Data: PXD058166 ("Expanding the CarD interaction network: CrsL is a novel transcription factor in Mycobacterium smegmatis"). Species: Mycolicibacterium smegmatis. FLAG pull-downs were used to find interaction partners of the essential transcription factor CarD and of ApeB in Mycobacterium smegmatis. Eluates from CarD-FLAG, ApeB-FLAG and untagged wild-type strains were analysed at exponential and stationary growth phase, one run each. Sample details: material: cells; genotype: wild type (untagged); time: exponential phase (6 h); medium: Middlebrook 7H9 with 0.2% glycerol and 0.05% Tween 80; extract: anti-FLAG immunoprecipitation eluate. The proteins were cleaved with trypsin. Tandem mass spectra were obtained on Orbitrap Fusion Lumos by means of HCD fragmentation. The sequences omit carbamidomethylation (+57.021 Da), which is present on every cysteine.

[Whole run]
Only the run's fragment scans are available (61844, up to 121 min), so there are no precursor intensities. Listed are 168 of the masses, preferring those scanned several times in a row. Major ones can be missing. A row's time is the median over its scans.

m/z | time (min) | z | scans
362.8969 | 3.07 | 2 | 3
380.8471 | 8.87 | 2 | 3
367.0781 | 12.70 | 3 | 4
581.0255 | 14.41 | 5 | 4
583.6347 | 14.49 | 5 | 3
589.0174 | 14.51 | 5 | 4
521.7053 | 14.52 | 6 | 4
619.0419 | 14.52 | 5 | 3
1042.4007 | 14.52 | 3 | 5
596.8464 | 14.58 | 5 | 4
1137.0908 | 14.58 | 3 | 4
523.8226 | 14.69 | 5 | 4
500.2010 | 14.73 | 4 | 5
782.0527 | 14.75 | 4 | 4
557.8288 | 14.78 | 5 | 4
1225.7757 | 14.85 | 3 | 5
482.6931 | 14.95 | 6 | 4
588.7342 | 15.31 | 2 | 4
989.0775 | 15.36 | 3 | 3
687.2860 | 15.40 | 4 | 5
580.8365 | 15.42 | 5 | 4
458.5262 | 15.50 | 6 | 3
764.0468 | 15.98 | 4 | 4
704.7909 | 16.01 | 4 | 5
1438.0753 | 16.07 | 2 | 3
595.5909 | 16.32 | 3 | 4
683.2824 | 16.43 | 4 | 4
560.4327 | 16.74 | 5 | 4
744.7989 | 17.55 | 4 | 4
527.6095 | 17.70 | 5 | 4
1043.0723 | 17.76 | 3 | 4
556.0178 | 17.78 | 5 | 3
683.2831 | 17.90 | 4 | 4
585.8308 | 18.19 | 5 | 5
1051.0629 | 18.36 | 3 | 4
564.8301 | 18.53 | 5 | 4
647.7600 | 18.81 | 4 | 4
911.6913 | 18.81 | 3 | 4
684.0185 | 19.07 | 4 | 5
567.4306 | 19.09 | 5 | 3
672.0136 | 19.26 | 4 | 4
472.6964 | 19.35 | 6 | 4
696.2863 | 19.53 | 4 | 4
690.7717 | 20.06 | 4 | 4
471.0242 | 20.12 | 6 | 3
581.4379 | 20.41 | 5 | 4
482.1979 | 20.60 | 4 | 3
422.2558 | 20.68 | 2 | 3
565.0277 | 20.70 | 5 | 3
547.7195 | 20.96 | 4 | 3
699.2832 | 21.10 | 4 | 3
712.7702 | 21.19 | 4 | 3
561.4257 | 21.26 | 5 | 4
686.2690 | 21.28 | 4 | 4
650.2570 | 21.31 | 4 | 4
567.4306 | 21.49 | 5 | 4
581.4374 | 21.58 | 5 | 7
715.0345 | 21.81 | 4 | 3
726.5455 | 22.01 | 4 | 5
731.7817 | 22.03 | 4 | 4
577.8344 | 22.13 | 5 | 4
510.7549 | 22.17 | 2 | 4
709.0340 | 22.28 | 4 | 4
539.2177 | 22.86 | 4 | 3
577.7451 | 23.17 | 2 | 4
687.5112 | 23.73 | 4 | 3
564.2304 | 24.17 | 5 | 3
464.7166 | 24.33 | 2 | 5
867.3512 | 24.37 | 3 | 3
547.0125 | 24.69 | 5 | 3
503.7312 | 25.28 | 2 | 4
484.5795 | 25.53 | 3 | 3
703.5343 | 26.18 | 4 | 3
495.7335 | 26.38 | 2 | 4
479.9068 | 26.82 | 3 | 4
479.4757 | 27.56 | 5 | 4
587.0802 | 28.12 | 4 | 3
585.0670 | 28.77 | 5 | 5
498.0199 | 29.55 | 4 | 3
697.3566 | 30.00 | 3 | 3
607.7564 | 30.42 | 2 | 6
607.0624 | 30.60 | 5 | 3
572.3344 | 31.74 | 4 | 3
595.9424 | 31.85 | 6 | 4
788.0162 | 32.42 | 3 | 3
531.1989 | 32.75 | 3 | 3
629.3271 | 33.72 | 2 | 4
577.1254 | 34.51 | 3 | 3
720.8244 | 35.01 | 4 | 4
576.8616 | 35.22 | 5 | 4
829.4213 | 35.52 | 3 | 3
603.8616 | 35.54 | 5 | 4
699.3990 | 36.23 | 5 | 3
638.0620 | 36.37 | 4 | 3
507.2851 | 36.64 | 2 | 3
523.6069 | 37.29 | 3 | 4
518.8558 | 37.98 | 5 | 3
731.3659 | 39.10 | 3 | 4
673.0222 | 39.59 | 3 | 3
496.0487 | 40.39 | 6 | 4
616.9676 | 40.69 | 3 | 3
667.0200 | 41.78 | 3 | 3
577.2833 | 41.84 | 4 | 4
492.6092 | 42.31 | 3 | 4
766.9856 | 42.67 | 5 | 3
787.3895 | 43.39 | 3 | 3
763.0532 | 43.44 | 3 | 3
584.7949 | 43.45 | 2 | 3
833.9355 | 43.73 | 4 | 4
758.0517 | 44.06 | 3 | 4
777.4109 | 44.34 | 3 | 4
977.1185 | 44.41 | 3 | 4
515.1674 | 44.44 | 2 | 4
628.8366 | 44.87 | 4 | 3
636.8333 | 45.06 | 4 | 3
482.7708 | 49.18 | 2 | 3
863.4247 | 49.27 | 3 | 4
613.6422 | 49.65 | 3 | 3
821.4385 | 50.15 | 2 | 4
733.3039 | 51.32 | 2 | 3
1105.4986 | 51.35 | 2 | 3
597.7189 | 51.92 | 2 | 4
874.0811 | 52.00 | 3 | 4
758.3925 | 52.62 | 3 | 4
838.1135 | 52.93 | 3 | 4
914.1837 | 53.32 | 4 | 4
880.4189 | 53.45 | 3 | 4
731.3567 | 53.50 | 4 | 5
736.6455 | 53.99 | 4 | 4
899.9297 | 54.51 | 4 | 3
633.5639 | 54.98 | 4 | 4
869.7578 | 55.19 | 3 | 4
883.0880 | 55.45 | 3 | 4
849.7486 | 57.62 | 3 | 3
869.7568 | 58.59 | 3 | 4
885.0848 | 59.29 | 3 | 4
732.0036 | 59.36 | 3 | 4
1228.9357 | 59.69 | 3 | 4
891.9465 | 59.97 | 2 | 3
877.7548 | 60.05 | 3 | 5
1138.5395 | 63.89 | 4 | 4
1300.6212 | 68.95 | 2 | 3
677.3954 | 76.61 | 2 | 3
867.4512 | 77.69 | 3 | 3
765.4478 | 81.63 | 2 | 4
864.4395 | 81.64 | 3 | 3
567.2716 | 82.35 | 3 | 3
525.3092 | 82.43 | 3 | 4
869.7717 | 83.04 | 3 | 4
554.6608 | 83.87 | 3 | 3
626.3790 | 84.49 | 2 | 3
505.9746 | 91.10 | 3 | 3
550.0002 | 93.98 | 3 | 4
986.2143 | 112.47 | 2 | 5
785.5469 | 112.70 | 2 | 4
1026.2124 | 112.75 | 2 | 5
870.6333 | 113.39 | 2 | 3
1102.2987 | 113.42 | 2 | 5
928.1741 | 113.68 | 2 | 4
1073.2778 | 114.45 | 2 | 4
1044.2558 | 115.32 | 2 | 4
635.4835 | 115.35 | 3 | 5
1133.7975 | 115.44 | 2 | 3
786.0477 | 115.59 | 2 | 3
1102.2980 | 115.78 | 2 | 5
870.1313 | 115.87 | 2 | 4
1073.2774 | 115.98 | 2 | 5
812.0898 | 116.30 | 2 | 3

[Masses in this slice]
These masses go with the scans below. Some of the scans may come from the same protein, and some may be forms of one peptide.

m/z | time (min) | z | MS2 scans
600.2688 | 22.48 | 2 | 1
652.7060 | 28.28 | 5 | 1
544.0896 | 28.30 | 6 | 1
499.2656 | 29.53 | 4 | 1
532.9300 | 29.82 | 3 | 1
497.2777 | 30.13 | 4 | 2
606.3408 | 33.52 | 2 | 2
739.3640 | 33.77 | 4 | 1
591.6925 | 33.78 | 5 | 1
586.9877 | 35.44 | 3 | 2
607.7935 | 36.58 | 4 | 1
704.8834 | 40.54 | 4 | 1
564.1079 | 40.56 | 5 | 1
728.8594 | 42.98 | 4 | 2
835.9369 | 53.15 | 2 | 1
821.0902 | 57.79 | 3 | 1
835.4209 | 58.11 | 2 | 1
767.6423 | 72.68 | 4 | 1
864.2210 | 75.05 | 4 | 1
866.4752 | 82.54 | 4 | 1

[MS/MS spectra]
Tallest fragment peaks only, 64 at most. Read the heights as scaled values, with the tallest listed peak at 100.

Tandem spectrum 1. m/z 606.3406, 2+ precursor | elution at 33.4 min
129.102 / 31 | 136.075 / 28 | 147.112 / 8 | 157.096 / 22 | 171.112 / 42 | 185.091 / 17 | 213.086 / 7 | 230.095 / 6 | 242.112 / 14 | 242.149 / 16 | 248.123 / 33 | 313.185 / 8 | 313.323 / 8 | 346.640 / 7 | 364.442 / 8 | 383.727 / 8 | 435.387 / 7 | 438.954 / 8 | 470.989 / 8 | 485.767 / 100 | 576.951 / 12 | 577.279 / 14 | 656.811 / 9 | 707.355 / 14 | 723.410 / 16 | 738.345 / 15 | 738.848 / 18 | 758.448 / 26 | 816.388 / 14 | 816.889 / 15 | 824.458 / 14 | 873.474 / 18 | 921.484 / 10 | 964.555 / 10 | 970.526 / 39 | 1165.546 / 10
Peak identities:
- y2, 248.123
- y7, 758.448
- y8, 873.474
- y9, 970.526
- y9(2+), 485.767
- b2, 171.112
- b3, 242.149
- b10, 964.555
- internal-VG-28, 129.102
- internal-VG, 157.096
- internal-PD-28, 185.091
- internal-PD, 213.086
Best hit: LGAPDVRVGVTQ, strong, 85%

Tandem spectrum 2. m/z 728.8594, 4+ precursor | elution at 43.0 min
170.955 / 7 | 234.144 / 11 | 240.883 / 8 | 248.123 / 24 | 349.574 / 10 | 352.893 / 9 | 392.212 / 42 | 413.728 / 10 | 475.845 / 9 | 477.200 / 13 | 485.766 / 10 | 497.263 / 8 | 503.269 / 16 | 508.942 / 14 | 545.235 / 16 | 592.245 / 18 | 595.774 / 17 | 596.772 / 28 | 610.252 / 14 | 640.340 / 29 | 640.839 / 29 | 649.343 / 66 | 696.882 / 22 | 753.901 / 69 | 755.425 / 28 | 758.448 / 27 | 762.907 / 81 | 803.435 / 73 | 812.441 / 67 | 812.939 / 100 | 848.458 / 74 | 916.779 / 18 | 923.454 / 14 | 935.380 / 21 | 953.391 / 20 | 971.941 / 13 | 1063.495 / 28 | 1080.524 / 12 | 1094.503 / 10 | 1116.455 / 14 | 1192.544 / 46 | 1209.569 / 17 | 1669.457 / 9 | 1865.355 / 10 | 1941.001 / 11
Compared with scan 1, this peptide measures about 1700.74 Da heavier. Recurring here: scan 1's y2, y7 and y9(2+).
Peak identities:
- y2, 248.123
- y7, 758.448
- y9(2+), 485.766
- y15(2+), 755.425
- y16(2+), 812.939
- y17(2+), 848.458
- b5, 610.252
- b8, 953.391
- b8(2+), 477.200
- b9, 1116.455
- b18(2+), 971.941
- b5-18, 592.245
- b8-18, 935.380
Best hit: ESQHQLDDYTADAARLGAPDVRVGVTQ, strong, 90%

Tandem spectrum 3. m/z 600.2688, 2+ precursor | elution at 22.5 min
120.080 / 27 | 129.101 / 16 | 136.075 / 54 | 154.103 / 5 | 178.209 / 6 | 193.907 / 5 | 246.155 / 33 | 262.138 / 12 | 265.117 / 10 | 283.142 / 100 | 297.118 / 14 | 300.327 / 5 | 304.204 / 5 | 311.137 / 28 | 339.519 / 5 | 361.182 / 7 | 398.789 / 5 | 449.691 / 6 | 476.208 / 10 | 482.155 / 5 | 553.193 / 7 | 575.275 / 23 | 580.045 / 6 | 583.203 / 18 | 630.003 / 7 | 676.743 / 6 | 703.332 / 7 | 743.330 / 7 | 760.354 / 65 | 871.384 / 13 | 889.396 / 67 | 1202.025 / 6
Peak identities:
- y2, 246.155
- y3, 361.182
- y4, 476.208
- y5, 575.275
- y6, 703.332
- y7, 760.354
- y8, 889.396
- b2, 311.137
- y7-17, 743.330
- y8-18, 871.384
- a2, 283.142
- imm(F), 120.080
- imm(Y), 136.075
Best hit: FYEGQVDDAR, very strong, 99%

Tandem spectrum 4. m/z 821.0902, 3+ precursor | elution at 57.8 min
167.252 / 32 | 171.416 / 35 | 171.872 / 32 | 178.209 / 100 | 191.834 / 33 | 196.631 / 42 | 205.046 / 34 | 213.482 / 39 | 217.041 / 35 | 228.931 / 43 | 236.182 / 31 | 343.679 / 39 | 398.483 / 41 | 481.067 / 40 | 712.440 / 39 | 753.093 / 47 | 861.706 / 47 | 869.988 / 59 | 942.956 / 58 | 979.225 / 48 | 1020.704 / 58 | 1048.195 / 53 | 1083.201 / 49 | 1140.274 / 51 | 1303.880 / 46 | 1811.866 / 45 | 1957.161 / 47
Peak identities: no ion series assigned
Best hit: no confident match

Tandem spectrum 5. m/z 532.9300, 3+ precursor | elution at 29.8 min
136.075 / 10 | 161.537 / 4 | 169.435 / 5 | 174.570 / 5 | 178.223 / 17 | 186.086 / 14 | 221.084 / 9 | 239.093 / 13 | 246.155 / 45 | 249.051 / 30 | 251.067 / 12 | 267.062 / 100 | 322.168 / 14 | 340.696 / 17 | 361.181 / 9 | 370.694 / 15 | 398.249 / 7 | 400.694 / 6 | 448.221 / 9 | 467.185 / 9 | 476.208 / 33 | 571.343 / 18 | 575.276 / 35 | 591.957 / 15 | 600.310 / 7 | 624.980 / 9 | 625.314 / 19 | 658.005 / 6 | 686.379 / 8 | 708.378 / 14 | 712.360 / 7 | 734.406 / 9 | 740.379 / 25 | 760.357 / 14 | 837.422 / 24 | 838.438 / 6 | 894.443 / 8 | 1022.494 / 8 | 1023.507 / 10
Against scan 3, the neutral mass is about 397.25 Da heavier. Shared peaks include scan 3's y2, y3, y4, y5 and y7. Moved by the same mass: that scan's b2 to 708.378 (b6 here).
Peak identities:
- y2, 246.155
- y3, 361.181
- y4, 476.208
- y5, 575.276
- y7, 760.357
- b4, 398.249
- b6, 708.378
- b7, 837.422
- b8, 894.443
- b9, 1022.494
- imm(Y), 136.075
Best hit: GAIRFYEGQVDDAR, very strong, 99%

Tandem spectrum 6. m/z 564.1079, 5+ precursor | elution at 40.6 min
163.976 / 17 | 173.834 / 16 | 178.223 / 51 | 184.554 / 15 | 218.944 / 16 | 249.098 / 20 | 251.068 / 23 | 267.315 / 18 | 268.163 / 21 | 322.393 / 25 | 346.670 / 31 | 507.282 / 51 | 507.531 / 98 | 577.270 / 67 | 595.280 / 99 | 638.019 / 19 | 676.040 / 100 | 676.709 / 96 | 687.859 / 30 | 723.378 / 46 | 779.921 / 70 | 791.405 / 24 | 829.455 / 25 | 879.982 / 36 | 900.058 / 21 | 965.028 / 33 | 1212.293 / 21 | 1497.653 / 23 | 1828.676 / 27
Peak identities:
- y12(2+), 687.859
- y13(2+), 723.378
- y14(2+), 779.921
- y15(2+), 829.455
- y16(2+), 879.982
- y18(2+), 965.028
- y19(3+), 676.040
- b6, 595.280
- b7(2+), 346.670
- b8, 791.405
- b2-18, 249.098
- b6-18, 577.270
- internal-PGL, 268.163
Best hit: EHAVASPVPGLTVIAGGKYTTYRVMAK, strong, 90%

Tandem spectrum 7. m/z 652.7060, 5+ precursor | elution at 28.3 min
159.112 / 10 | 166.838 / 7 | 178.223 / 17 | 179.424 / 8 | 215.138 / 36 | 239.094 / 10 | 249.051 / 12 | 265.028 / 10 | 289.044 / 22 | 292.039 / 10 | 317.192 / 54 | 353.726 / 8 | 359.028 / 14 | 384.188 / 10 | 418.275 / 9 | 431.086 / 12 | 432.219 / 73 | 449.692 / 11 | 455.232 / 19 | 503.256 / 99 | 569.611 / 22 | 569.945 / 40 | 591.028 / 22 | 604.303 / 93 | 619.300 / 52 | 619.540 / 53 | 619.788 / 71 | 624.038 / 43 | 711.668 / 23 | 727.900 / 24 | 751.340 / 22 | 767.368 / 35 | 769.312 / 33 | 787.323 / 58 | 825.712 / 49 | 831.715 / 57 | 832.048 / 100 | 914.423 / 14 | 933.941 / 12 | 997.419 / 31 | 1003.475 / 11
Peak identities:
- y3, 317.192
- y4, 432.219
- y5, 503.256
- y6, 604.303
- y7, 767.368
- y7(2+), 384.188
- y9, 997.419
- y11(2+), 619.788
- b6, 787.323
- b21(3+), 831.715
- b6-18, 769.312
- b11-18(2+), 619.300
- b16-18(2+), 933.941
- a2, 215.138
- b21(3+)+i, 832.048
Best hit: EIEHYDARVAAERESQHQLDDYTADAAR, strong, 90%

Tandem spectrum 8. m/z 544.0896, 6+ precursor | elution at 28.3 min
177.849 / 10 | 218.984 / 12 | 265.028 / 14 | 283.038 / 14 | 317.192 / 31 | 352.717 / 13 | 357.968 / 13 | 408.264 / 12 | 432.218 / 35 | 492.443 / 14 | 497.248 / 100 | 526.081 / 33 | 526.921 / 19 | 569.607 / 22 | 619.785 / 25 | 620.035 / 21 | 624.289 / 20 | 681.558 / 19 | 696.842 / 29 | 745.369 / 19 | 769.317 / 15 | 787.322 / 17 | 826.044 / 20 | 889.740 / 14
The same neutral mass as scan 7, in a different charge state and at about the same time. The peaks in common include that scan's b6, y3, y4 and y11(2+).
Peak identities:
- y3, 317.192
- y4, 432.218
- y11(2+), 619.785
- b6, 787.322
- b6-18, 769.317
Best hit: EIEHYDARVAAERESQHQLDDYTADAAR, weak, 60%

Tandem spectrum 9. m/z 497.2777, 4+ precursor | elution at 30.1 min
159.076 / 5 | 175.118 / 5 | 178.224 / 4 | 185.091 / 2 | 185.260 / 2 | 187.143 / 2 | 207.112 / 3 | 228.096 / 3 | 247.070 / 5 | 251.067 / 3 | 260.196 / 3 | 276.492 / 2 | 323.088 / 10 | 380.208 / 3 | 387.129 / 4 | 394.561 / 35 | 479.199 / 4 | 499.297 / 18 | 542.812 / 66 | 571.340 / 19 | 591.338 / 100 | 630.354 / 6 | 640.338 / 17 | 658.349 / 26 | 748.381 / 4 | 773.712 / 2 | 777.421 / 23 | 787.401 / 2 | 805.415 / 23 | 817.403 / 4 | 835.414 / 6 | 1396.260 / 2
Peak identities:
- y1, 175.118
- y10(2+), 499.297
- y11(2+), 542.812
- y12(2+), 591.338
- y12(3+), 394.561
- b6, 658.349
- b7, 805.415
- b6-18, 640.338
- b7-18, 787.401
- a6, 630.354
- a7, 777.421
- internal-PS, 185.091
Best hit: ARTLESFPSGSPAIRGAIR, strong, 90%

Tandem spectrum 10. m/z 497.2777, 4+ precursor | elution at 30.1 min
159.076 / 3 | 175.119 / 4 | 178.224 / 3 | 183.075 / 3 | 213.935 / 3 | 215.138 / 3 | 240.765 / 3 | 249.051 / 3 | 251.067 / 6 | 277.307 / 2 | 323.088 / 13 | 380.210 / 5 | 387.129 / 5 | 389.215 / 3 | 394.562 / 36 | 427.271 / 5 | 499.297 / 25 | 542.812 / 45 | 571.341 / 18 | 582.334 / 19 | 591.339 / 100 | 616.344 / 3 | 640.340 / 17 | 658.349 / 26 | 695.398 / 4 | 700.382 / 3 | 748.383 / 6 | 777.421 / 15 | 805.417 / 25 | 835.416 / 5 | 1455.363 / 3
The same precursor as scan 9 and at about the same time. Shared peaks include that scan's b6, b7, y1, y10(2+), y11(2+), y12(2+) and y12(3+).
Peak identities:
- y1, 175.119
- y8(2+), 427.271
- y10(2+), 499.297
- y11(2+), 542.812
- y12(2+), 591.339
- y12(3+), 394.562
- b6, 658.349
- b7, 805.417
- y12-18(2+), 582.334
- b6-18, 640.340
- a7, 777.421
- internal-TL, 215.138
Best hit: ARTLESFPSGSPAIRGAIR, strong, 90%

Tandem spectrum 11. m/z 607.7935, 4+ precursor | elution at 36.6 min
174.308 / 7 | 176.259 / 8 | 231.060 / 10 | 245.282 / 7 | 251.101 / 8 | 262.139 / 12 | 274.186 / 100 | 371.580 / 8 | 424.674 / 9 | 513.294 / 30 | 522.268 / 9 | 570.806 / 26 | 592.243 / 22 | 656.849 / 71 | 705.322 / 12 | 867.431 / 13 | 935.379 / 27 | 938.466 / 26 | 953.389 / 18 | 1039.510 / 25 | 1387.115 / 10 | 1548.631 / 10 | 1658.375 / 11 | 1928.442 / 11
Compared with scan 2, the neutral mass is about 484.26 Da lighter. Shared peaks include that scan's b8. Moved by the same mass, divided by the ion's charge: that scan's y7 to 274.186 (y2 here), y15(2+) to 513.294 (y10(2+) here), y16(2+) to 570.806 (y11(2+) here).
Peak identities:
- y2, 274.186
- y10(2+), 513.294
- y11(2+), 570.806
- y13(2+), 656.849
- b8, 953.389
- b5-18, 592.243
- b6-18, 705.322
- b8-18, 935.379
- internal-DD, 231.060
Best hit: ESQHQLDDYTADAARLGAPDVR, weak, 60%

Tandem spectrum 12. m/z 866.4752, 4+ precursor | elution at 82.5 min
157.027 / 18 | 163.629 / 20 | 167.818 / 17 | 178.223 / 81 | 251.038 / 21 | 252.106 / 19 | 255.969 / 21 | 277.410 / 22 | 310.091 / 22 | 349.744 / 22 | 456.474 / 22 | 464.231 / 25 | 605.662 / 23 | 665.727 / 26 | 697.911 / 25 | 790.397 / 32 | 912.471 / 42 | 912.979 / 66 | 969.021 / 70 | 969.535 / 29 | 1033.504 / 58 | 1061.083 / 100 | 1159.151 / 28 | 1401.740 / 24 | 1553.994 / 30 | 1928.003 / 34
Peak identities:
- y7, 790.397
- y9, 1033.504
- b18(2+), 912.471
- b19(2+), 969.021
- b21(2+), 1061.083
- b23(2+), 1159.151
- b18(2+)+i, 912.979
Best hit: ISIEVADRGVAAAREVADLIAPVLGWSQTDIAR, weak, 60%

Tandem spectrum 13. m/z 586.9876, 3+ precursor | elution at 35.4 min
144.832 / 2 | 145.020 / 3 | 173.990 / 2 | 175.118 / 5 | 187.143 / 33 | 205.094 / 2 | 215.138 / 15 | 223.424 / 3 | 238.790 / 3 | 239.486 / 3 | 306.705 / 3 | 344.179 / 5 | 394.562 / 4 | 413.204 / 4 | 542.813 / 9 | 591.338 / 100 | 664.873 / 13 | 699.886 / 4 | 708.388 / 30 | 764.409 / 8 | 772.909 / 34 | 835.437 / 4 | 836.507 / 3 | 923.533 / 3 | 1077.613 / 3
Against scan 9, the neutral mass is about 227.14 Da lighter. Recurring here: scan 9's y1, y11(2+) and y12(2+).
Peak identities:
- y1, 175.118
- y11(2+), 542.813
- y12(2+), 591.338
- y13(2+), 664.873
- y14(2+), 708.388
- y15(2+), 772.909
- b2, 215.138
- b3, 344.179
- y8-17, 836.507
- y9-17, 923.533
- b4-18, 413.204
- a2, 187.143
Best hit: TLESFPSGSPAIRGAIR, strong, 90%

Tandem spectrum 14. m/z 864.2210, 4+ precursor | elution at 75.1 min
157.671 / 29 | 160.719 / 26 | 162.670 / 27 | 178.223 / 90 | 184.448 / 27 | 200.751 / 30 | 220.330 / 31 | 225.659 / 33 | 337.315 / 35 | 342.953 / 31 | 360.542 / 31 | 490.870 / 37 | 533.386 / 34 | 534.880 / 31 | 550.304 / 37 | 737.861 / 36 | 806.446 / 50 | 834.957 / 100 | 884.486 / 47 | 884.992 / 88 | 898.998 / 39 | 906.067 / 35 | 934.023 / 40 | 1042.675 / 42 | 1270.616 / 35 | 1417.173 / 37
Peak identities:
- y18(2+), 806.446
- y19(2+), 834.957
- y20(2+), 884.486
- y21(2+), 934.023
- b14(2+), 737.861
- y20(2+)+i, 884.992
Best hit: AAALDRLASDEFDVLVVGGGVVGAGAALDAATRGLR, weak, 60%

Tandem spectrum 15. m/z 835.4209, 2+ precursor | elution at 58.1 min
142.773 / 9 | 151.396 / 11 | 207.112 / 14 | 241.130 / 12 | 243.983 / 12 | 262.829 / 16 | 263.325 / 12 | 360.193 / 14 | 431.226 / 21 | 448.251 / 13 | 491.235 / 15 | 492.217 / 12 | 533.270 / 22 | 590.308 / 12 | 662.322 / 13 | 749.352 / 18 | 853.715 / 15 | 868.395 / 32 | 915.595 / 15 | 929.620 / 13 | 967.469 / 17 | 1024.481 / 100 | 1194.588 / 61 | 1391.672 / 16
Peak identities:
- y4, 360.193
- y5, 491.235
- y6, 590.308
- y8, 868.395
- y9, 967.469
- y10, 1024.481
- y12, 1194.588
- b6, 533.270
- a2, 207.112
Best hit: AYAGLGIGVYDVMGAGR, very strong, 99%

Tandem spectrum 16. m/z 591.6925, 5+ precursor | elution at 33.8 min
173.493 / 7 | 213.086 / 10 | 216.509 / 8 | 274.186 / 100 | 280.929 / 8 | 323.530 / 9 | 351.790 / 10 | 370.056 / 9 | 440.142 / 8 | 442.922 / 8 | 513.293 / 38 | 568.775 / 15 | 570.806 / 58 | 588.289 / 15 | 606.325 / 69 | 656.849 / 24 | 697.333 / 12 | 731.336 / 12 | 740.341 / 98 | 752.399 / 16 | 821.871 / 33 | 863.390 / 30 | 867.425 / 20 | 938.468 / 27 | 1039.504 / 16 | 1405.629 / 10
Peak identities:
- y2, 274.186
- y10(2+), 513.293
- y11(2+), 570.806
- y12(2+), 606.325
- y13(2+), 656.849
- b10(2+), 568.775
- b13(2+), 740.341
- b14(2+), 821.871
- b13-18(2+), 731.336
- b15-18(2+), 863.390
- precursor-17(5+), 588.289
- internal-PD, 213.086
Best hit: VAAERESQHQLDDYTADAARLGAPDVR, strong, 90%

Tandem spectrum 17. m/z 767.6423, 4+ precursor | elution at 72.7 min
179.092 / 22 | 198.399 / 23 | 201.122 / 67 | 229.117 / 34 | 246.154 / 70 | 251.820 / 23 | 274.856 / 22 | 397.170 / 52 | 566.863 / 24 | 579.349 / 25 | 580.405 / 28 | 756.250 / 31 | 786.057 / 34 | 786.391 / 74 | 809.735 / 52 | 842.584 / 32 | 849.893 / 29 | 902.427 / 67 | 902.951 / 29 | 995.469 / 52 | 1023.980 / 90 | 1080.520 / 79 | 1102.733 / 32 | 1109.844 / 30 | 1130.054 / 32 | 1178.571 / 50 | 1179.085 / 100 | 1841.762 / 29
Peak identities:
- y2, 246.154
- y15(2+), 902.427
- y16(2+), 995.469
- y17(2+), 1023.980
- y18(2+), 1080.520
- y19(2+), 1130.054
- y20(2+), 1178.571
- y20(3+), 786.057
- y21(3+), 809.735
- b2, 229.117
- b4-18, 397.170
- a2, 201.122
- y20(3+)+i, 786.391
Best hit: EVADLIAPVLGWSQTDIAREIEHYDAR, strong, 90%

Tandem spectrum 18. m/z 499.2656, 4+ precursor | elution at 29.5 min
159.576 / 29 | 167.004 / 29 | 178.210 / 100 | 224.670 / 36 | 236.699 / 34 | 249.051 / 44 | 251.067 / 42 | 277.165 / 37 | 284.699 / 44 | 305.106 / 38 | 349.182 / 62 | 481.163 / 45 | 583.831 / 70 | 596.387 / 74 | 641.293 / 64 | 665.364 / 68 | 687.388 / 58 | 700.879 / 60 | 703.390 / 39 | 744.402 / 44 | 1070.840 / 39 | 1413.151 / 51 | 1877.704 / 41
Peak identities:
- y3, 349.182
- b6, 596.387
- b11(2+), 583.831
- b12(2+), 665.364
- b13(2+), 700.879
- b14(2+), 744.402
- y12-18(2+), 641.293
Best hit: GLRVGLVEARDYASGTSSR, strong, 90%

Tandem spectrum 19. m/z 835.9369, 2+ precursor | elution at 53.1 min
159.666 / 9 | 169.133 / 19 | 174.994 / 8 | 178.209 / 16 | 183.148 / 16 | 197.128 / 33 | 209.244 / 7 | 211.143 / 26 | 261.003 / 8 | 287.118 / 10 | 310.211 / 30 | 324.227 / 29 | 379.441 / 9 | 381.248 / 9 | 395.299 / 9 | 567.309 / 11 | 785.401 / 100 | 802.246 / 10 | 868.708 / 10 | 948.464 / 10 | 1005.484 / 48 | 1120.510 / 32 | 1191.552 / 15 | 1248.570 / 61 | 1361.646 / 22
Peak identities:
- y7, 785.401
- y8, 948.464
- y9, 1005.484
- y10, 1120.510
- y11, 1191.552
- y12, 1248.570
- y13, 1361.646
- b2, 197.128
- b3, 310.211
- a2, 169.133
- internal-PL-28, 183.148
- internal-PL, 211.143
- internal-PLL, 324.227
- internal-PLLG, 381.248
- internal-PLLGAD, 567.309
Best hit: VPLLGADGYPAAWNAR, very strong, 99%

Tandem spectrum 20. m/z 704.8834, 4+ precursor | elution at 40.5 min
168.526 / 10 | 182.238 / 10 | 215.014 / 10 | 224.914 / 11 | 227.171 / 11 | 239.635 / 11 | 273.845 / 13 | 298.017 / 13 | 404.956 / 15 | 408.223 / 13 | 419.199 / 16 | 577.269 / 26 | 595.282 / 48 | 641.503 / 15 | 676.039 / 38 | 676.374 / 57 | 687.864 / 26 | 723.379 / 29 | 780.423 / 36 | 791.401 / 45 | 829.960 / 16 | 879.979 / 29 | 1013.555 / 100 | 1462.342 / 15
The same neutral mass as scan 6, at another charge and at about the same time. The peaks in common include scan 6's b6, b8, y12(2+), y13(2+), y16(2+) and y19(3+).
Peak identities:
- y12(2+), 687.864
- y13(2+), 723.379
- y16(2+), 879.979
- y19(2+), 1013.555
- y19(3+), 676.039
- b6, 595.282
- b8, 791.401
- b4-18, 419.199
- b6-18, 577.269
- y19(3+)+i, 676.374
Best hit: EHAVASPVPGLTVIAGGKYTTYRVMAK, weak, 60%

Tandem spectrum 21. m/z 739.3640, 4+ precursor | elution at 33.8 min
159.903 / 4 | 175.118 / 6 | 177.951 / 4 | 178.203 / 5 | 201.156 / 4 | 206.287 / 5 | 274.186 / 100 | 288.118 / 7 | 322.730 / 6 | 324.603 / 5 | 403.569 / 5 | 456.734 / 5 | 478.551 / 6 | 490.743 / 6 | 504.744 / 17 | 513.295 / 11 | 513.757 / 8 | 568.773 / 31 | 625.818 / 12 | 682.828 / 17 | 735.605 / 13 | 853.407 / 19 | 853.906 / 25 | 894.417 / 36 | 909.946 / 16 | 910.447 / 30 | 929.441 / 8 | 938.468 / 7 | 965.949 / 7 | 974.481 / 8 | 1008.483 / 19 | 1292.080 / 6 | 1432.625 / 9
Same neutral mass as scan 16, in a different charge state and at about the same time. Recurring here: scan 16's b10(2+), y2 and y10(2+).
Peak identities:
- y1, 175.118
- y2, 274.186
- y10(2+), 513.295
- y16(2+), 853.407
- y17(2+), 909.946
- b9, 1008.483
- b9(2+), 504.744
- b10(2+), 568.773
- b12(2+), 682.828
- b25(3+), 894.417
- internal-TAD, 288.118
- y16(2+)+i, 853.906
- y17(2+)+i, 910.447
Best hit: VAAERESQHQLDDYTADAARLGAPDVR, strong, 90%

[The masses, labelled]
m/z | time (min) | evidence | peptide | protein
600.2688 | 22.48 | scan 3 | FYEGQVDDAR | Glycerol-3-phosphate dehydrogenase (A0R730)
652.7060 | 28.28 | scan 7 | EIEHYDARVAAERESQHQLDDYTADAAR | Glycerol-3-phosphate dehydrogenase (A0R730)
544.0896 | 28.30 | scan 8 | EIEHYDARVAAERESQHQLDDYTADAAR (uncertain) | Glycerol-3-phosphate dehydrogenase (A0R730), if the peptide is right
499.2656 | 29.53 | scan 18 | GLRVGLVEARDYASGTSSR | Glycerol-3-phosphate dehydrogenase (A0R730)
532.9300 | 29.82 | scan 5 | GAIRFYEGQVDDAR | Glycerol-3-phosphate dehydrogenase (A0R730)
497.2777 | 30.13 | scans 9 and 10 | ARTLESFPSGSPAIRGAIR | Glycerol-3-phosphate dehydrogenase (A0R730)
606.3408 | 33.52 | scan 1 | LGAPDVRVGVTQ | Glycerol-3-phosphate dehydrogenase (A0R730)
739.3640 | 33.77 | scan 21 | VAAERESQHQLDDYTADAARLGAPDVR | Glycerol-3-phosphate dehydrogenase (A0R730)
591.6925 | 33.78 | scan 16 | VAAERESQHQLDDYTADAARLGAPDVR | Glycerol-3-phosphate dehydrogenase (A0R730)
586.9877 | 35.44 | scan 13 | TLESFPSGSPAIRGAIR | Glycerol-3-phosphate dehydrogenase (A0R730)
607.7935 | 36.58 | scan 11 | ESQHQLDDYTADAARLGAPDVR (uncertain) | Glycerol-3-phosphate dehydrogenase (A0R730), if the peptide is right
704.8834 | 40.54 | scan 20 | EHAVASPVPGLTVIAGGKYTTYRVMAK (uncertain) | Glycerol-3-phosphate dehydrogenase (A0R730), if the peptide is right
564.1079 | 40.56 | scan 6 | EHAVASPVPGLTVIAGGKYTTYRVMAK | Glycerol-3-phosphate dehydrogenase (A0R730)
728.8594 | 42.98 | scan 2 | ESQHQLDDYTADAARLGAPDVRVGVTQ | Glycerol-3-phosphate dehydrogenase (A0R730)
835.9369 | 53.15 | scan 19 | VPLLGADGYPAAWNAR | Glycerol-3-phosphate dehydrogenase (A0R730)
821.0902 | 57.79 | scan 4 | no label | -
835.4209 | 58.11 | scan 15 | AYAGLGIGVYDVMGAGR | Glycerol-3-phosphate dehydrogenase (A0R730)
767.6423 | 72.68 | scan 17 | EVADLIAPVLGWSQTDIAREIEHYDAR | Glycerol-3-phosphate dehydrogenase (A0R730)
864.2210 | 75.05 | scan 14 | AAALDRLASDEFDVLVVGGGVVGAGAALDAATRGLR (uncertain) | Glycerol-3-phosphate dehydrogenase (A0R730), if the peptide is right
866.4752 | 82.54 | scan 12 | ISIEVADRGVAAAREVADLIAPVLGWSQTDIAR (uncertain) | Glycerol-3-phosphate dehydrogenase (A0R730), if the peptide is right

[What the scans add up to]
- Scans 1, 2, 3, 5, 6, 7, 9, 10, 13, 15, 16, 17, 18, 19 and 21: 13 peptides of Glycerol-3-phosphate dehydrogenase (MSMEG_6761, A0R730). These scans cover residues 47-65, 120-136, 148-176, 358-384, 406-421 and 510-568 of its 568 residues. Scans 8, 11, 12, 14 and 20 may belong here too.